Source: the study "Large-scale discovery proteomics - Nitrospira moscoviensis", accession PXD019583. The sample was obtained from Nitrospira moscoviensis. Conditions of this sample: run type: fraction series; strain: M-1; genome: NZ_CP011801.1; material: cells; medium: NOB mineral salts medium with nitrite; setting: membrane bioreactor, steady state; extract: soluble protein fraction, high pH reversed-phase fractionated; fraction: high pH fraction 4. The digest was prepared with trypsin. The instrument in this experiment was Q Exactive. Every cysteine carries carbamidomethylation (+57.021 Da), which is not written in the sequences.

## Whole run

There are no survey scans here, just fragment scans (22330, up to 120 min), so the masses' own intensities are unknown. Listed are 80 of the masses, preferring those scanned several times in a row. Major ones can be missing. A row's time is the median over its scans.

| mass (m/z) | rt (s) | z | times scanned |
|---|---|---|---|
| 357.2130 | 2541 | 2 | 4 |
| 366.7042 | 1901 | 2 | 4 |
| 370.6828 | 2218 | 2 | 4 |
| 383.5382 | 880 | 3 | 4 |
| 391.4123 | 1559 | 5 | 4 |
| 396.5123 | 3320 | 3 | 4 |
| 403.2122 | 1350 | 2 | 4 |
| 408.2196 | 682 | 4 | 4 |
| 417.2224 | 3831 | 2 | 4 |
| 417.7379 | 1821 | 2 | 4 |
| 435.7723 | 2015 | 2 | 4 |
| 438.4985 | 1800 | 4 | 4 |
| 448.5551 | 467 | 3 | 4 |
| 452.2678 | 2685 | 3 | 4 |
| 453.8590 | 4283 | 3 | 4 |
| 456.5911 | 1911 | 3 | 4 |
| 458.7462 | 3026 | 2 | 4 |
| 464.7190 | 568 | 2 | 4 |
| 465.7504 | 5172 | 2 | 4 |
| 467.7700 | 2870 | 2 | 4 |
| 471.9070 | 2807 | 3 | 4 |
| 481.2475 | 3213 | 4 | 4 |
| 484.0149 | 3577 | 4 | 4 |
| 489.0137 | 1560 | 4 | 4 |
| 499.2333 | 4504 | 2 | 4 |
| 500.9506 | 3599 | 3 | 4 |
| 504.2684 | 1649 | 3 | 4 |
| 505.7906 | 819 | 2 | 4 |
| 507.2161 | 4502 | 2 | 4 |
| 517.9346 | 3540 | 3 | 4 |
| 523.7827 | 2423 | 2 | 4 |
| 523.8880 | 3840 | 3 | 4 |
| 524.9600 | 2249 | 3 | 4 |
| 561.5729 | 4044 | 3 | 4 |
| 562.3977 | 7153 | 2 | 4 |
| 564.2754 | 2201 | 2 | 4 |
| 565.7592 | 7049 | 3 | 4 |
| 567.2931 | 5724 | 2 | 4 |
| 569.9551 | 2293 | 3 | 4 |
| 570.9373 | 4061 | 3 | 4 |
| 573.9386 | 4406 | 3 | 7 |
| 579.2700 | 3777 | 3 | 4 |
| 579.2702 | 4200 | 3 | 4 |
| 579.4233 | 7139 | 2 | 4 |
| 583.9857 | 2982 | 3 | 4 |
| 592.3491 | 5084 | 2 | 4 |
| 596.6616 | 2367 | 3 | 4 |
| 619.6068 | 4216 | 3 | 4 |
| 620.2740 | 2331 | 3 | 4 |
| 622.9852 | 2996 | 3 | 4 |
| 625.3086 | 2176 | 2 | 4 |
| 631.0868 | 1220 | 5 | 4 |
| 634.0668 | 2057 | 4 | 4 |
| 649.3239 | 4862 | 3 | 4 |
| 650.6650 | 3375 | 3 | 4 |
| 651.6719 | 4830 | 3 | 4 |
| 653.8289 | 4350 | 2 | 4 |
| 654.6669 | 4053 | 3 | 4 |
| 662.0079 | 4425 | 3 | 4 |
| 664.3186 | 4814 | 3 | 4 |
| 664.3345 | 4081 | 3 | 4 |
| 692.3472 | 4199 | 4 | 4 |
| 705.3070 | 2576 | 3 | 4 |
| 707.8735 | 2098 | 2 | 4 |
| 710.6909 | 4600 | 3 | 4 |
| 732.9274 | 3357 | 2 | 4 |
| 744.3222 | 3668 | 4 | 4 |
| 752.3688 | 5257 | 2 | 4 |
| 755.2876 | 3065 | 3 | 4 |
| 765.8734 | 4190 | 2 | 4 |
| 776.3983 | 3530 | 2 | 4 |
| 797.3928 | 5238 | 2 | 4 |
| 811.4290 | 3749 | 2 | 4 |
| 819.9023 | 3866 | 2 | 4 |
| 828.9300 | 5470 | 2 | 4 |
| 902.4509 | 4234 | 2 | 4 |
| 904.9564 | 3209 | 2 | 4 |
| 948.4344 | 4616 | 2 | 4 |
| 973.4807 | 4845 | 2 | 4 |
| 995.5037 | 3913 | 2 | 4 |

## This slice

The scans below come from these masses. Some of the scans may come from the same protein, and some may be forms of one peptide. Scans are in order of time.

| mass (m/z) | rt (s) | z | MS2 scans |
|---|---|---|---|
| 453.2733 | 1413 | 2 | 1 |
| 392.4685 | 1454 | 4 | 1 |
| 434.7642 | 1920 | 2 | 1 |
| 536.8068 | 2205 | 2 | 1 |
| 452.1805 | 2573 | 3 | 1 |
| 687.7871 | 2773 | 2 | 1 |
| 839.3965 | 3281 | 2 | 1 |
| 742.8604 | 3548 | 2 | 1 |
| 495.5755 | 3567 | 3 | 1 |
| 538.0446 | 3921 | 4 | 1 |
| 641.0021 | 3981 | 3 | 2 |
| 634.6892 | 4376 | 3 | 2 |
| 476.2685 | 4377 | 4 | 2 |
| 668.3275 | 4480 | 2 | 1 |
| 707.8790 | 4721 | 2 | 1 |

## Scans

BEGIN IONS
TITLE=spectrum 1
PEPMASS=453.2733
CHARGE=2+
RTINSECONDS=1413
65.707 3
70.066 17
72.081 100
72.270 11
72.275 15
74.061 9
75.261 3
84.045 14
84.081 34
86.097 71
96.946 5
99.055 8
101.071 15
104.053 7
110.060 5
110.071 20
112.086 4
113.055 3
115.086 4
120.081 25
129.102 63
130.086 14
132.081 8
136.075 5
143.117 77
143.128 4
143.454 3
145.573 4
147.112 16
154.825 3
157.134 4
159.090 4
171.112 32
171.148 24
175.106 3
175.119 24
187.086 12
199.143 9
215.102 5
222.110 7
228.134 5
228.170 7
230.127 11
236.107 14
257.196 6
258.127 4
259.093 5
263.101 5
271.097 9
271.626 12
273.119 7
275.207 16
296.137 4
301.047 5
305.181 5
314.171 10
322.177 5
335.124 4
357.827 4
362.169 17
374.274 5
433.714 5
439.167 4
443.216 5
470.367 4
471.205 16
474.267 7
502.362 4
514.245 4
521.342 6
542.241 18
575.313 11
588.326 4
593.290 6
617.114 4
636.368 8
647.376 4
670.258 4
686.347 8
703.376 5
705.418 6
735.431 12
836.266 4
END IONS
Putative peptide: AVVDFVKK 99%
Source protein: DNA translocase FtsK 2 (ftsK, A0A0K2G7I9)
Explained peaks: 72.081: immonium V; 84.081: immonium K-NH3; 120.081: immonium F; 129.102: y1-H2O; 130.086: y1-NH3; 143.117: a2; 147.112: y1; 171.112: b2; 257.196: y2-H2O; 275.207: y2; 314.171: internal VVD; 362.169: internal VDF; 374.274: y3; 521.342: y4; 636.368: y5; 735.431: y6

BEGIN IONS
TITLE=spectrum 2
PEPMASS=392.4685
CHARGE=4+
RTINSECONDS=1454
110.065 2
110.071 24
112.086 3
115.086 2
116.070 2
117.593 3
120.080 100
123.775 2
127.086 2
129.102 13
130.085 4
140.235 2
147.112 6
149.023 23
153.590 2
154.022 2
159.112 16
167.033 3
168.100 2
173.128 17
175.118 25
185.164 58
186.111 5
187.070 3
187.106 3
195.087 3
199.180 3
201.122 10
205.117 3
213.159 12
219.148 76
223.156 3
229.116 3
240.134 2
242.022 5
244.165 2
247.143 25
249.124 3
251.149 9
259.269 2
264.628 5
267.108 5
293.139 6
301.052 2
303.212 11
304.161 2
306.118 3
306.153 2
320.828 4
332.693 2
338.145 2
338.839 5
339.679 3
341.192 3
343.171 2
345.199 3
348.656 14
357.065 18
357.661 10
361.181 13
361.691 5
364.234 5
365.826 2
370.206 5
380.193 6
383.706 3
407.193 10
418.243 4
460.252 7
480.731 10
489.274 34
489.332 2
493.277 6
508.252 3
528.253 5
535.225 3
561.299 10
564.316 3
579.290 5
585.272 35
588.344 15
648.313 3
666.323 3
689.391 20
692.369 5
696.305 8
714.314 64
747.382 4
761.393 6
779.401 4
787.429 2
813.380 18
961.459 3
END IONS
Putative peptide: LLHEAGASVTVADRK 99%
Source protein: UDP-N-acetylmuramoylalanine--D-glutamate ligase (murD, A0A0K2G7V7)
Explained peaks: 110.071: immonium H; 112.086: immonium R-NH3; 129.102: y1-H2O; 130.085: y1-NH3; 147.112: y1; 199.180: a2; 247.143: b4^2; 303.212: y2; 345.199: y6^2; 364.234: b3; 418.243: y3; 489.274: y4; 493.277: b4; 564.316: b5; 588.344: y5; 689.391: y6; 692.369: b7; 761.393: b8-H2O; 779.401: b8
Likely also present: IVFVEGHSER (3+), giving 175.118: y1; 213.159: b2; 304.161: y2; 528.253: y4; 585.272: y5; 714.314: y6; 813.380: y7

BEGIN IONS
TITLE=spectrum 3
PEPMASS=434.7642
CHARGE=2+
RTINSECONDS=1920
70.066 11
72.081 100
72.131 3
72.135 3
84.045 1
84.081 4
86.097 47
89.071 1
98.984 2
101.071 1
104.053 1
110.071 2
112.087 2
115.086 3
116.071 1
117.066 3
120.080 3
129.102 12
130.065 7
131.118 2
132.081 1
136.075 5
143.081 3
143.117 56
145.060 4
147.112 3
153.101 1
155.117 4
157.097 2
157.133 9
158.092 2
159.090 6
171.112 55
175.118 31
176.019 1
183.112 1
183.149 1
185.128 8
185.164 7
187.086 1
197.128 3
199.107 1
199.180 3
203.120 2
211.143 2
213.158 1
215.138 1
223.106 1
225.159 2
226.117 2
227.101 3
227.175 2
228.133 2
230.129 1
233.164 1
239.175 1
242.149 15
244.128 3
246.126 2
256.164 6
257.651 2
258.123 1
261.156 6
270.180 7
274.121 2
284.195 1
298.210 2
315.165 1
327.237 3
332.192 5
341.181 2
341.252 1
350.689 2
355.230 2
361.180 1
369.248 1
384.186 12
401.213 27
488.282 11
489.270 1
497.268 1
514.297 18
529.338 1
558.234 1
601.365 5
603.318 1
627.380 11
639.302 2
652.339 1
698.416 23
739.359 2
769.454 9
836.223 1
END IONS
Putative peptide: VAALLPER 99%
Source protein: DNA translocase FtsK 2 (ftsK, A0A0K2G7I9)
Explained peaks: 70.066: immonium P; 72.081: immonium V; 84.045: immonium E-H2O; 86.097: immonium L/I; 112.087: immonium R-NH3; 115.086: internal AA-CO; 143.081: internal AA; 143.117: a2; 153.101: b2-H2O; 157.133: internal AL-CO; 158.092: y1-NH3; 171.112: b2; 175.118: y1; 183.149: internal LP-CO; 185.128: internal AL; 199.107: internal PE-CO; 199.180: internal LL-CO; 211.143: internal LP; 227.101: internal PE; 227.175: internal LL; 242.149: b3; 256.164: internal AAL; 257.651: y4^2; 298.210: internal ALL; 327.237: a4; 355.230: b4; 369.248: internal AALL; 384.186: y3-NH3; 401.213: y3; 497.268: y4-NH3; 514.297: y4; 627.380: y5; 698.416: y6; 769.454: y7

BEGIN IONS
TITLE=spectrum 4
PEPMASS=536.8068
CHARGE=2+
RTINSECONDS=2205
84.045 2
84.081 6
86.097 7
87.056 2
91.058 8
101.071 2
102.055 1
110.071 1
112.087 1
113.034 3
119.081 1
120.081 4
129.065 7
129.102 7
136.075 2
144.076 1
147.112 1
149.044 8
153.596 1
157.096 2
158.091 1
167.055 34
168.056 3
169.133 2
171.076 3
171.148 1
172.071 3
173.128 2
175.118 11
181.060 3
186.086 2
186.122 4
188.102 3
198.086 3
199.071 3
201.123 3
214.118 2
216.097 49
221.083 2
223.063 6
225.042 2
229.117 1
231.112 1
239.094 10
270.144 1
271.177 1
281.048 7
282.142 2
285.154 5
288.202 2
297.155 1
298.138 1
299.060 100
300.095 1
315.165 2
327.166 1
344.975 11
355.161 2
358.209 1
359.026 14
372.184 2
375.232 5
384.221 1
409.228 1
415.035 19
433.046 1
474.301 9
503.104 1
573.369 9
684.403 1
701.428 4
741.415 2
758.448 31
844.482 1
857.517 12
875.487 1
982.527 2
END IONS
Putative peptide: TNVGQVVSIR 99%
Source protein: Alternative thymidylate synthase-like protein (NITMOv2_4862, A0A0K2GJU8)
Explained peaks: 84.045: immonium Q-NH3; 86.097: immonium L/I; 87.056: immonium N; 101.071: immonium Q; 112.087: immonium R-NH3; 158.091: y1-NH3; 175.118: y1; 188.102: a2; 198.086: b2-H2O; 199.071: b2-NH3; 216.097: b2; 271.177: y2-NH3; 285.154: internal VGQ; 288.202: y2; 297.155: b3-H2O; 298.138: b3-NH3; 315.165: b3; 355.161: b4-NH3; 358.209: y3-NH3; 372.184: b4; 375.232: y3; 384.221: internal VGQV; 474.301: y4; 573.369: y5; 684.403: y6-NH3; 701.428: y6; 741.415: y7-NH3; 758.448: y7; 857.517: y8

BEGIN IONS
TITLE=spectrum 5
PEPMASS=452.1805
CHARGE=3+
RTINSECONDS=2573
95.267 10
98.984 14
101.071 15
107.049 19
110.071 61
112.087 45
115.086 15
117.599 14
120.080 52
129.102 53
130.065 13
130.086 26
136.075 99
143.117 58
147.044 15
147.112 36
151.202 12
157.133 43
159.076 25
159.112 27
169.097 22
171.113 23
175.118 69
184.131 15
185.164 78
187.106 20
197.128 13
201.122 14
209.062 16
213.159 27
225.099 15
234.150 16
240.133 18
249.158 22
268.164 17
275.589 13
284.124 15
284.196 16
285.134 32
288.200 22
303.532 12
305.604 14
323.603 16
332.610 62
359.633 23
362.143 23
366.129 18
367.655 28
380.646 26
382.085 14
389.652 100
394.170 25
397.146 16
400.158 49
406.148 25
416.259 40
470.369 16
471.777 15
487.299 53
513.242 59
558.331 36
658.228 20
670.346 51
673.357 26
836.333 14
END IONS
Putative peptide: unassigned

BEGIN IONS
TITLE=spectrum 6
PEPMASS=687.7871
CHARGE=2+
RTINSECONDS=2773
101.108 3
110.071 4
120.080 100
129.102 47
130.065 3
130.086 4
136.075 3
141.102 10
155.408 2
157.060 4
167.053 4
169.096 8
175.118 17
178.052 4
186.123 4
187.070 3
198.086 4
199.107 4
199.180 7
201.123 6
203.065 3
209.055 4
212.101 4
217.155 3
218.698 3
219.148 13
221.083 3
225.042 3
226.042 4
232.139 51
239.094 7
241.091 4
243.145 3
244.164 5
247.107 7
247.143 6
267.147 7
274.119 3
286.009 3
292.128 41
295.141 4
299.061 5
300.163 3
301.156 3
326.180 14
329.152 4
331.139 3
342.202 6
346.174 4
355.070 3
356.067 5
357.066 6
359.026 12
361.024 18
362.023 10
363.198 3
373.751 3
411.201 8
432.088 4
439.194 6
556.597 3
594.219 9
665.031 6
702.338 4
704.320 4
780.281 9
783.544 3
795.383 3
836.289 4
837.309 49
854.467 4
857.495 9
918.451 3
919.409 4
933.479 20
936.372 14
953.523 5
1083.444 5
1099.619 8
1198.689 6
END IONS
Putative peptide: SGFFVGGESCN(deam)GR 95%
Source protein: Putative Response regulator, CheY-like (NITMOv2_4091, A0A0K2GHP0)
Explained peaks: 120.080: immonium F; 175.118: y1; 187.070: internal GE; 219.148: internal FV-CO; 232.139: y2; 247.143: internal FV; 267.147: internal FF-CO; 274.119: b3-H2O; 292.128: b3; 295.141: internal FF; 329.152: y3-H2O; 411.201: a4; 439.194: b4; 594.219: y5; 780.281: y7; 837.309: y8; 936.372: y9; 1083.444: y10

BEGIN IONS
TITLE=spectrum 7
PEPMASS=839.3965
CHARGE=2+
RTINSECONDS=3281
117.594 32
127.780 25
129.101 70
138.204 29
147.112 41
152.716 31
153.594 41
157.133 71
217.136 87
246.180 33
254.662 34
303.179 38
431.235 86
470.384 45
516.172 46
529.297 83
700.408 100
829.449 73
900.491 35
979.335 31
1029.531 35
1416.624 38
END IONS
Putative peptide: MIEQM(ox)EAEGIVGAAGR 85% or M(ox)IEQMEAEGIVGAAGR 5%
Source protein: DNA translocase FtsK 2 (ftsK, A0A0K2G7I9)
Explained peaks, assuming the first: 217.136: a2; 303.179: y3; 431.235: y5; 700.408: y8; 829.449: y9; 900.491: y10; 1029.531: y11; 1416.624: y14-NH3

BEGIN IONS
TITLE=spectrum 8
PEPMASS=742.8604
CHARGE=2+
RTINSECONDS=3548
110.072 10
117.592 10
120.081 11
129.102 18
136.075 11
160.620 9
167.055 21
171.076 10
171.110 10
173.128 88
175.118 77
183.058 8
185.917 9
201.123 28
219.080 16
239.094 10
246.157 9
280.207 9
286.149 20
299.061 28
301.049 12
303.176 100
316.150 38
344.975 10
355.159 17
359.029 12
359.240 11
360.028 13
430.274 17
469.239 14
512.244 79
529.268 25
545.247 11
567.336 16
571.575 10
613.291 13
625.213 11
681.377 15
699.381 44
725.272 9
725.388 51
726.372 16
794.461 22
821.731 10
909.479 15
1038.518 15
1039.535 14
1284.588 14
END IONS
Putative peptide: SIDMEDLNHALAR 99%
Source protein: Sigma-54 dependent transcriptional regulator (NITMOv2_3257, A0A0K2GG98)
Explained peaks: 110.072: immonium H; 173.128: a2; 175.118: y1; 201.123: b2; 246.157: y2; 316.150: b3; 359.240: y3; 430.274: y4; 567.336: y5; 681.377: y6; 794.461: y7; 909.479: y8; 1038.518: y9; 1284.588: y11

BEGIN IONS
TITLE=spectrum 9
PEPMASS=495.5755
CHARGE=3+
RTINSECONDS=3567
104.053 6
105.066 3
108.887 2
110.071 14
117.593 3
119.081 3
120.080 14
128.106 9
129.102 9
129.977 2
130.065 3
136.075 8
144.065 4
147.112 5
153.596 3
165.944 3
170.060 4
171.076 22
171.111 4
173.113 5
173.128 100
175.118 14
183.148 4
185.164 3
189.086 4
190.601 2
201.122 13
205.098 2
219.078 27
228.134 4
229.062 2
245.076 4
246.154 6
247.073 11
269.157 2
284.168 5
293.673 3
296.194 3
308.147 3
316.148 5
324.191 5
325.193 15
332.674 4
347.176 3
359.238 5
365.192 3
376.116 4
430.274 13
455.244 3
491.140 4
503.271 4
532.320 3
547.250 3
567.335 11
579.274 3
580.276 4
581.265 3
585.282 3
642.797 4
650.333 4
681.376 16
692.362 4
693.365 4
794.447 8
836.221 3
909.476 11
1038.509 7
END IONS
The same neutral mass as scan 8, at another charge and at about the same time. The peaks in common include that scan's y2, y3, y4, y5, y6, y7, y8 and y9.
Putative peptide: SIDMEDLNHALAR 99%
Source protein: Sigma-54 dependent transcriptional regulator (NITMOv2_3257, A0A0K2GG98)
Explained peaks: 104.053: immonium M; 110.071: immonium H; 173.128: a2; 175.118: y1; 201.122: b2; 219.078: internal DM-CO; 228.134: internal LN; 245.076: internal ED; 246.154: y2; 247.073: internal DM; 284.168: y5^2; 316.148: b3; 332.674: y6-NH3^2; 359.238: y3; 365.192: internal LNH; 376.116: internal DME; 430.274: y4; 455.244: y8^2; 491.140: internal DMED; 567.335: y5; 585.282: y10^2; 642.797: y11^2; 681.376: y6; 794.447: y7; 909.476: y8; 1038.509: y9

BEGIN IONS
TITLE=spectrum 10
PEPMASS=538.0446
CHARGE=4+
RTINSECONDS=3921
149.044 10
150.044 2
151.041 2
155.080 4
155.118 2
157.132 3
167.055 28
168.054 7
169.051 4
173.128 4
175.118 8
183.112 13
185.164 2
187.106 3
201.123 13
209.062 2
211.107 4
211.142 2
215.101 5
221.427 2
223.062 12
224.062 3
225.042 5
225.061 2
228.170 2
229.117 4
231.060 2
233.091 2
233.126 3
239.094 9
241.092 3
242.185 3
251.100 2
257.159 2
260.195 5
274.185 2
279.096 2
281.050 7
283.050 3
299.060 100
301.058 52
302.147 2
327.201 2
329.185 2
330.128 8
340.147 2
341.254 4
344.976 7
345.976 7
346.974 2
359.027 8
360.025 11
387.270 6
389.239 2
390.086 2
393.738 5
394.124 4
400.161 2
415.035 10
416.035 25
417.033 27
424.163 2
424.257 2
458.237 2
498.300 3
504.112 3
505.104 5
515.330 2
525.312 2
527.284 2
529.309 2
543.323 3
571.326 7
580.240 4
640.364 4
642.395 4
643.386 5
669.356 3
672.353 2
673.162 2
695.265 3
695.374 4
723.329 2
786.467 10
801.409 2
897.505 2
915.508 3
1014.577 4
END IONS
Putative peptide: VKIPGFYDDVVEPTKAEIK isolated at M+1 90%
Source protein: Putative Peptidase M20 (NITMOv2_4593, A0A0K2GJ51)
Explained peaks: 211.142: b2-NH3; 228.170: b2; 242.185: y2-H2O; 260.195: y2; 341.254: b3; 389.239: y3; 393.738: y7^2; 642.395: b6; 672.353: y12^2; 786.467: y7; 897.505: y8-H2O; 915.508: y8; 1014.577: y9

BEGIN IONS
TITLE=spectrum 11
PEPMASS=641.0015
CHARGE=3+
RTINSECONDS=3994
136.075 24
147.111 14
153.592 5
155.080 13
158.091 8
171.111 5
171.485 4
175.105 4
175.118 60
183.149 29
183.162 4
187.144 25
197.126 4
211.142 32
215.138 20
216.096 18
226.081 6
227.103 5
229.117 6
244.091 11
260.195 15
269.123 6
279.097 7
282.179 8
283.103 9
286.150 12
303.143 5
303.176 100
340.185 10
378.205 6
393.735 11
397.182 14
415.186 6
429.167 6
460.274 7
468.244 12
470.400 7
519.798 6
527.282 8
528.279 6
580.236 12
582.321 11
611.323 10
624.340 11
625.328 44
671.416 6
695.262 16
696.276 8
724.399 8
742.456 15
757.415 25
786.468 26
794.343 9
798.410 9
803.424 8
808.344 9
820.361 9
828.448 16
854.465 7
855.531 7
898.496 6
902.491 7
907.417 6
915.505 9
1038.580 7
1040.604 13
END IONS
Putative peptide: IPGFYDDVVEPTKAEIK 99%
Source protein: Putative Peptidase M20 (NITMOv2_4593, A0A0K2GJ51)
Explained peaks: 136.075: immonium Y; 147.111: y1; 183.149: a2; 211.142: b2; 260.195: y2; 393.735: y7^2; 460.274: y4; 527.282: internal PTKAE; 580.236: internal PGFYD; 695.262: internal PGFYDD; 786.468: y7; 808.344: b7; 907.417: b8; 915.505: y8

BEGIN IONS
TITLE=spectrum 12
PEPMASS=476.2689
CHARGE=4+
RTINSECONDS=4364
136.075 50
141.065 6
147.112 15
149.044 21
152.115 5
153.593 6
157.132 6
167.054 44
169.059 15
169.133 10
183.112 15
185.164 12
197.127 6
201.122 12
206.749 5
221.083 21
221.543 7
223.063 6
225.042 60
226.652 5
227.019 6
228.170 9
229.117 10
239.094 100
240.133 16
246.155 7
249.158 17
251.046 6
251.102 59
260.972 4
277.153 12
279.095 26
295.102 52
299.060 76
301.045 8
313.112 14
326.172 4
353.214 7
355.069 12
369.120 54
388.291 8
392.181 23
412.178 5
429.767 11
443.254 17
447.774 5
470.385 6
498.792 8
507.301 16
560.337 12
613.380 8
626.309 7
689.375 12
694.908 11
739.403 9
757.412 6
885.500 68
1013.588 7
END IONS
Putative peptide: EGVLDYLVKPVEGDKLK 99%
Source protein: Putative Response regulator, CheY-like (NITMOv2_4091, A0A0K2GHP0)
Explained peaks: 136.075: immonium Y; 147.112: y1; 169.059: b2-H2O; 326.172: internal PVE; 388.291: y3; 392.181: internal LDY; 443.254: y8^2; 498.792: y9-NH3^2; 507.301: y9^2; 560.337: y5; 613.380: y11^2; 626.309: internal PVEGDK; 689.375: y6; 694.908: y12^2; 885.500: y8; 1013.588: y9

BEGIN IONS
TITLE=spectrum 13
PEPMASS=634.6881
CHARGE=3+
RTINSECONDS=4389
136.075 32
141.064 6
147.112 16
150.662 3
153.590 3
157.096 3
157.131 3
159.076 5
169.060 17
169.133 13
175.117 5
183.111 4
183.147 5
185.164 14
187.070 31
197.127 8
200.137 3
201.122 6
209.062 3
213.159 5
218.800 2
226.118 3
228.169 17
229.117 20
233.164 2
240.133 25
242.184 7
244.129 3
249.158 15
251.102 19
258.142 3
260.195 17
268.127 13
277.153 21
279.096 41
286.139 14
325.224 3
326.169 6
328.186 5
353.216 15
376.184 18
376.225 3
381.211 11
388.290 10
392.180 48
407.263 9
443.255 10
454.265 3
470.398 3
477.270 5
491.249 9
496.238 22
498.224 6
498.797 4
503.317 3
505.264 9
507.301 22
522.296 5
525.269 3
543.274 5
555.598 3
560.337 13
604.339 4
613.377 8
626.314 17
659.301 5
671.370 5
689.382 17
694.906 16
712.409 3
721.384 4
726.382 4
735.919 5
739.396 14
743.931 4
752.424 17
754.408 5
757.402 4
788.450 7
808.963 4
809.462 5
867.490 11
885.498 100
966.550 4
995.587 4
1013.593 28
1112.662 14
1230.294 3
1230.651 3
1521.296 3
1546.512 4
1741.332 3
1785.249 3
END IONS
Same neutral mass as scan 12, at another charge and at about the same time. Shared peaks include scan 12's y5, y6, y8, y8^2, y9, y9^2, y11^2 and y12^2.
Putative peptide: EGVLDYLVKPVEGDKLK 99%
Source protein: Putative Response regulator, CheY-like (NITMOv2_4091, A0A0K2GHP0)
Explained peaks: 136.075: immonium Y; 147.112: y1; 157.096: internal GV; 159.076: a2; 169.060: b2-H2O; 169.133: internal PV-CO; 185.164: internal VL-CO; 187.070: b2; 197.127: internal PV; 201.122: internal LD-CO; 213.159: internal VL; 228.169: internal VK; 229.117: internal LD; 242.184: y2-H2O; 244.129: internal DK; 249.158: internal YL-CO; 251.102: internal DY-CO; 258.142: a3; 260.195: y2; 268.127: b3-H2O; 277.153: internal YL; 279.096: internal DY; 286.139: b3; 325.224: internal VKP; 326.169: internal PVE; 328.186: internal VLD; 381.211: b4-H2O; 388.290: y3; 392.180: internal LDY; 443.255: y8^2; 454.265: internal KPVE; 491.249: internal VLDY; 496.238: b5-H2O; 503.317: y4; 505.264: internal LDYL; 507.301: y9^2; 560.337: y5; 613.377: y11^2; 626.314: internal PVEGDK; 659.301: b6-H2O; 671.370: y6-H2O; 689.382: y6; 694.906: y12^2; 752.424: y13^2; 788.450: y7; 808.963: y14^2; 809.462: y14^2 13C; 867.490: y8-H2O; 885.498: y8; 995.587: y9-H2O; 1013.593: y9; 1112.662: y10

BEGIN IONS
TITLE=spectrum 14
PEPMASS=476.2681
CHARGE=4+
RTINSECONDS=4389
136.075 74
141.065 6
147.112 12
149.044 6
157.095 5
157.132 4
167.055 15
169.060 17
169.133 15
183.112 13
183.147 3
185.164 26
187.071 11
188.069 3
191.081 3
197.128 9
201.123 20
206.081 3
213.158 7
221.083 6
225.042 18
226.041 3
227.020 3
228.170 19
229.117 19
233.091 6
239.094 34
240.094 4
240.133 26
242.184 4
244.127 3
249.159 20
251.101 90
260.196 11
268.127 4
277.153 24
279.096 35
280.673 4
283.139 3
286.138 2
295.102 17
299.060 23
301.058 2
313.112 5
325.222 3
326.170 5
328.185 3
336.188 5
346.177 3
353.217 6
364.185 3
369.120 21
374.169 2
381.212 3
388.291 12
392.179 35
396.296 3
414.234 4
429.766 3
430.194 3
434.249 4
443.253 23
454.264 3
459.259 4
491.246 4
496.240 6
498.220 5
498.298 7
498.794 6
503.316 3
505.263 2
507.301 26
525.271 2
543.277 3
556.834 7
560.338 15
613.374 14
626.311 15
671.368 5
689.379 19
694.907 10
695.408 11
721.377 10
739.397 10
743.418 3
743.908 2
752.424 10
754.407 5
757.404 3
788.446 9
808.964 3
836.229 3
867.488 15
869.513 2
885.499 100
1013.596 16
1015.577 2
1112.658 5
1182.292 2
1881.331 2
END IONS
Same neutral mass as scan 13, at another charge and at about the same time. The peaks in common include scan 13's y8^2, y9, y9^2, y10, y11^2, y12^2, y13^2 and y14^2.
Putative peptide: EGVLDYLVKPVEGDKLK 99%
Source protein: Putative Response regulator, CheY-like (NITMOv2_4091, A0A0K2GHP0)
Explained peaks: 136.075: immonium Y; 147.112: y1; 157.095: internal GV; 169.060: b2-H2O; 169.133: internal PV-CO; 185.164: internal VL-CO; 187.071: b2; 197.128: internal PV; 201.123: internal LD-CO; 213.158: internal VL; 228.170: internal VK; 229.117: internal LD; 242.184: y2-H2O; 244.127: internal DK; 249.159: internal YL-CO; 251.101: internal DY-CO; 260.196: y2; 268.127: b3-H2O; 277.153: internal YL; 279.096: internal DY; 280.673: y5^2; 286.138: b3; 325.222: internal VKP; 326.170: internal PVE; 328.185: internal VLD; 336.188: y6-H2O^2; 381.212: b4-H2O; 388.291: y3; 392.179: internal LDY; 414.234: internal GDKL; 430.194: internal EGDK; 434.249: y8-H2O^2; 443.253: y8^2; 454.264: internal KPVE; 491.246: internal VLDY; 496.240: b5-H2O; 498.220: internal PVEGD; 498.298: y9-H2O^2; 498.794: y9-NH3^2; 503.316: y4; 505.263: internal LDYL; 507.301: y9^2; 556.834: y10^2; 560.338: y5; 613.374: y11^2; 626.311: internal PVEGDK; 671.368: y6-H2O; 689.379: y6; 694.907: y12^2; 695.408: y12^2 13C; 743.418: y13-H2O^2; 743.908: y13-NH3^2; 752.424: y13^2; 788.446: y7; 808.964: y14^2; 867.488: y8-H2O; 885.499: y8; 1013.596: y9; 1112.658: y10

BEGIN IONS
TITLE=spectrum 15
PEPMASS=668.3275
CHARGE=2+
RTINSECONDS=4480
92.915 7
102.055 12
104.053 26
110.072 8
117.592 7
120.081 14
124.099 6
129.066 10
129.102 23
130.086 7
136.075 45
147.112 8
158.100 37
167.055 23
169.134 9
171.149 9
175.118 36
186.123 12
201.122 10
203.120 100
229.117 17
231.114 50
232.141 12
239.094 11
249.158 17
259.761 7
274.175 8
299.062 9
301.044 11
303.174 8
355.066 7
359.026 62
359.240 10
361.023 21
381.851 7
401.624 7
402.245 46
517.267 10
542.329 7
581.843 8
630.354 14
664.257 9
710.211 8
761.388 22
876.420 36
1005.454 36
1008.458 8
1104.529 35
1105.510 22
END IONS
Putative peptide: MVVEDMLDVAGR isolated at M+1 99%
Source protein: UDP-N-acetylmuramoylalanine--D-glutamate ligase (murD, A0A0K2G7V7)
Explained peaks: 102.055: immonium E; 104.053: immonium M; 129.066: internal AG; 175.118: y1; 201.122: internal VE-CO; 203.120: a2; 229.117: internal VE; 231.114: b2; 232.141: y2; 303.174: y3; 402.245: y4; 517.267: y5; 630.354: y6; 761.388: y7; 876.420: y8; 1005.454: y9; 1104.529: y10

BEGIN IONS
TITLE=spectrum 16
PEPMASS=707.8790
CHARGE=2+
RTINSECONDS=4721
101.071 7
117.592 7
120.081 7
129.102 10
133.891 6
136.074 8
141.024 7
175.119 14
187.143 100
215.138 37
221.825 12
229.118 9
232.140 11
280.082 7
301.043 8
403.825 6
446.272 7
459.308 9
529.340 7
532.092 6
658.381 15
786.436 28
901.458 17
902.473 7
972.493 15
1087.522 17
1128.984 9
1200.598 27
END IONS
Putative peptide: TILDAN(deam)GAEALLGR 99%
Source protein: DNA translocase FtsK 2 (ftsK, A0A0K2G7I9)
Explained peaks: 175.119: y1; 187.143: a2; 215.138: b2; 229.118: internal LD; 232.140: y2; 529.340: y5; 658.381: y6; 786.436: y8; 901.458: y9; 972.493: y10; 1087.522: y11; 1200.598: y12

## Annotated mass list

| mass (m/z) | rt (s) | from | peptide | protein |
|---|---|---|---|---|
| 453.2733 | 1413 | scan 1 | AVVDFVKK | ftsK |
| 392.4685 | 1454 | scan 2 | LLHEAGASVTVADRK | murD |
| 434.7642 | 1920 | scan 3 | VAALLPER | ftsK |
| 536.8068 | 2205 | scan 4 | TNVGQVVSIR | Alternative thymidylate synthase-like protein (A0A0K2GJU8) |
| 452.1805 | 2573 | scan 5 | no label | - |
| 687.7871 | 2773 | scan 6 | SGFFVGGESCN(deam)GR | Putative Response regulator, CheY-like (A0A0K2GHP0) |
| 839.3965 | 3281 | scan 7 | MIEQM(ox)EAEGIVGAAGR (site uncertain) | ftsK |
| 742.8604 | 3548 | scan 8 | SIDMEDLNHALAR | Sigma-54 dependent transcriptional regulator (A0A0K2GG98) |
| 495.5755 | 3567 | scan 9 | SIDMEDLNHALAR | Sigma-54 dependent transcriptional regulator (A0A0K2GG98) |
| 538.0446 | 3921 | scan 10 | VKIPGFYDDVVEPTKAEIK isolated at M+1 | Putative Peptidase M20 (A0A0K2GJ51) |
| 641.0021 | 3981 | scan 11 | IPGFYDDVVEPTKAEIK | Putative Peptidase M20 (A0A0K2GJ51) |
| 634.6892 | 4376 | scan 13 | EGVLDYLVKPVEGDKLK | Putative Response regulator, CheY-like (A0A0K2GHP0) |
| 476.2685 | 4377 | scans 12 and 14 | EGVLDYLVKPVEGDKLK | Putative Response regulator, CheY-like (A0A0K2GHP0) |
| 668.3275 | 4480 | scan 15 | MVVEDMLDVAGR isolated at M+1 | murD |
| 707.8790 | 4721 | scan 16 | TILDAN(deam)GAEALLGR | ftsK |

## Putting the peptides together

- Scans 1, 3, 7 and 16: 4 peptides of DNA translocase FtsK 2 (ftsK, A0A0K2G7I9). These scans cover residues 206-213, 668-681, 709-716 and 776-791 of its 809 residues.
- Scans 2 and 15: 2 peptides of UDP-N-acetylmuramoylalanine--D-glutamate ligase (murD, A0A0K2G7V7). These scans cover residues 1-12 and 29-43 of its 468 residues.
- Scans 6, 12, 13 and 14: 2 peptides of Putative Response regulator, CheY-like (NITMOv2_4091, A0A0K2GHP0). These scans cover residues 6-18 and 113-129 of its 144 residues.
- Scans 10 and 11: 2 peptides of Putative Peptidase M20 (NITMOv2_4593, A0A0K2GJ51). These scans cover residues 242-260 of its 455 residues.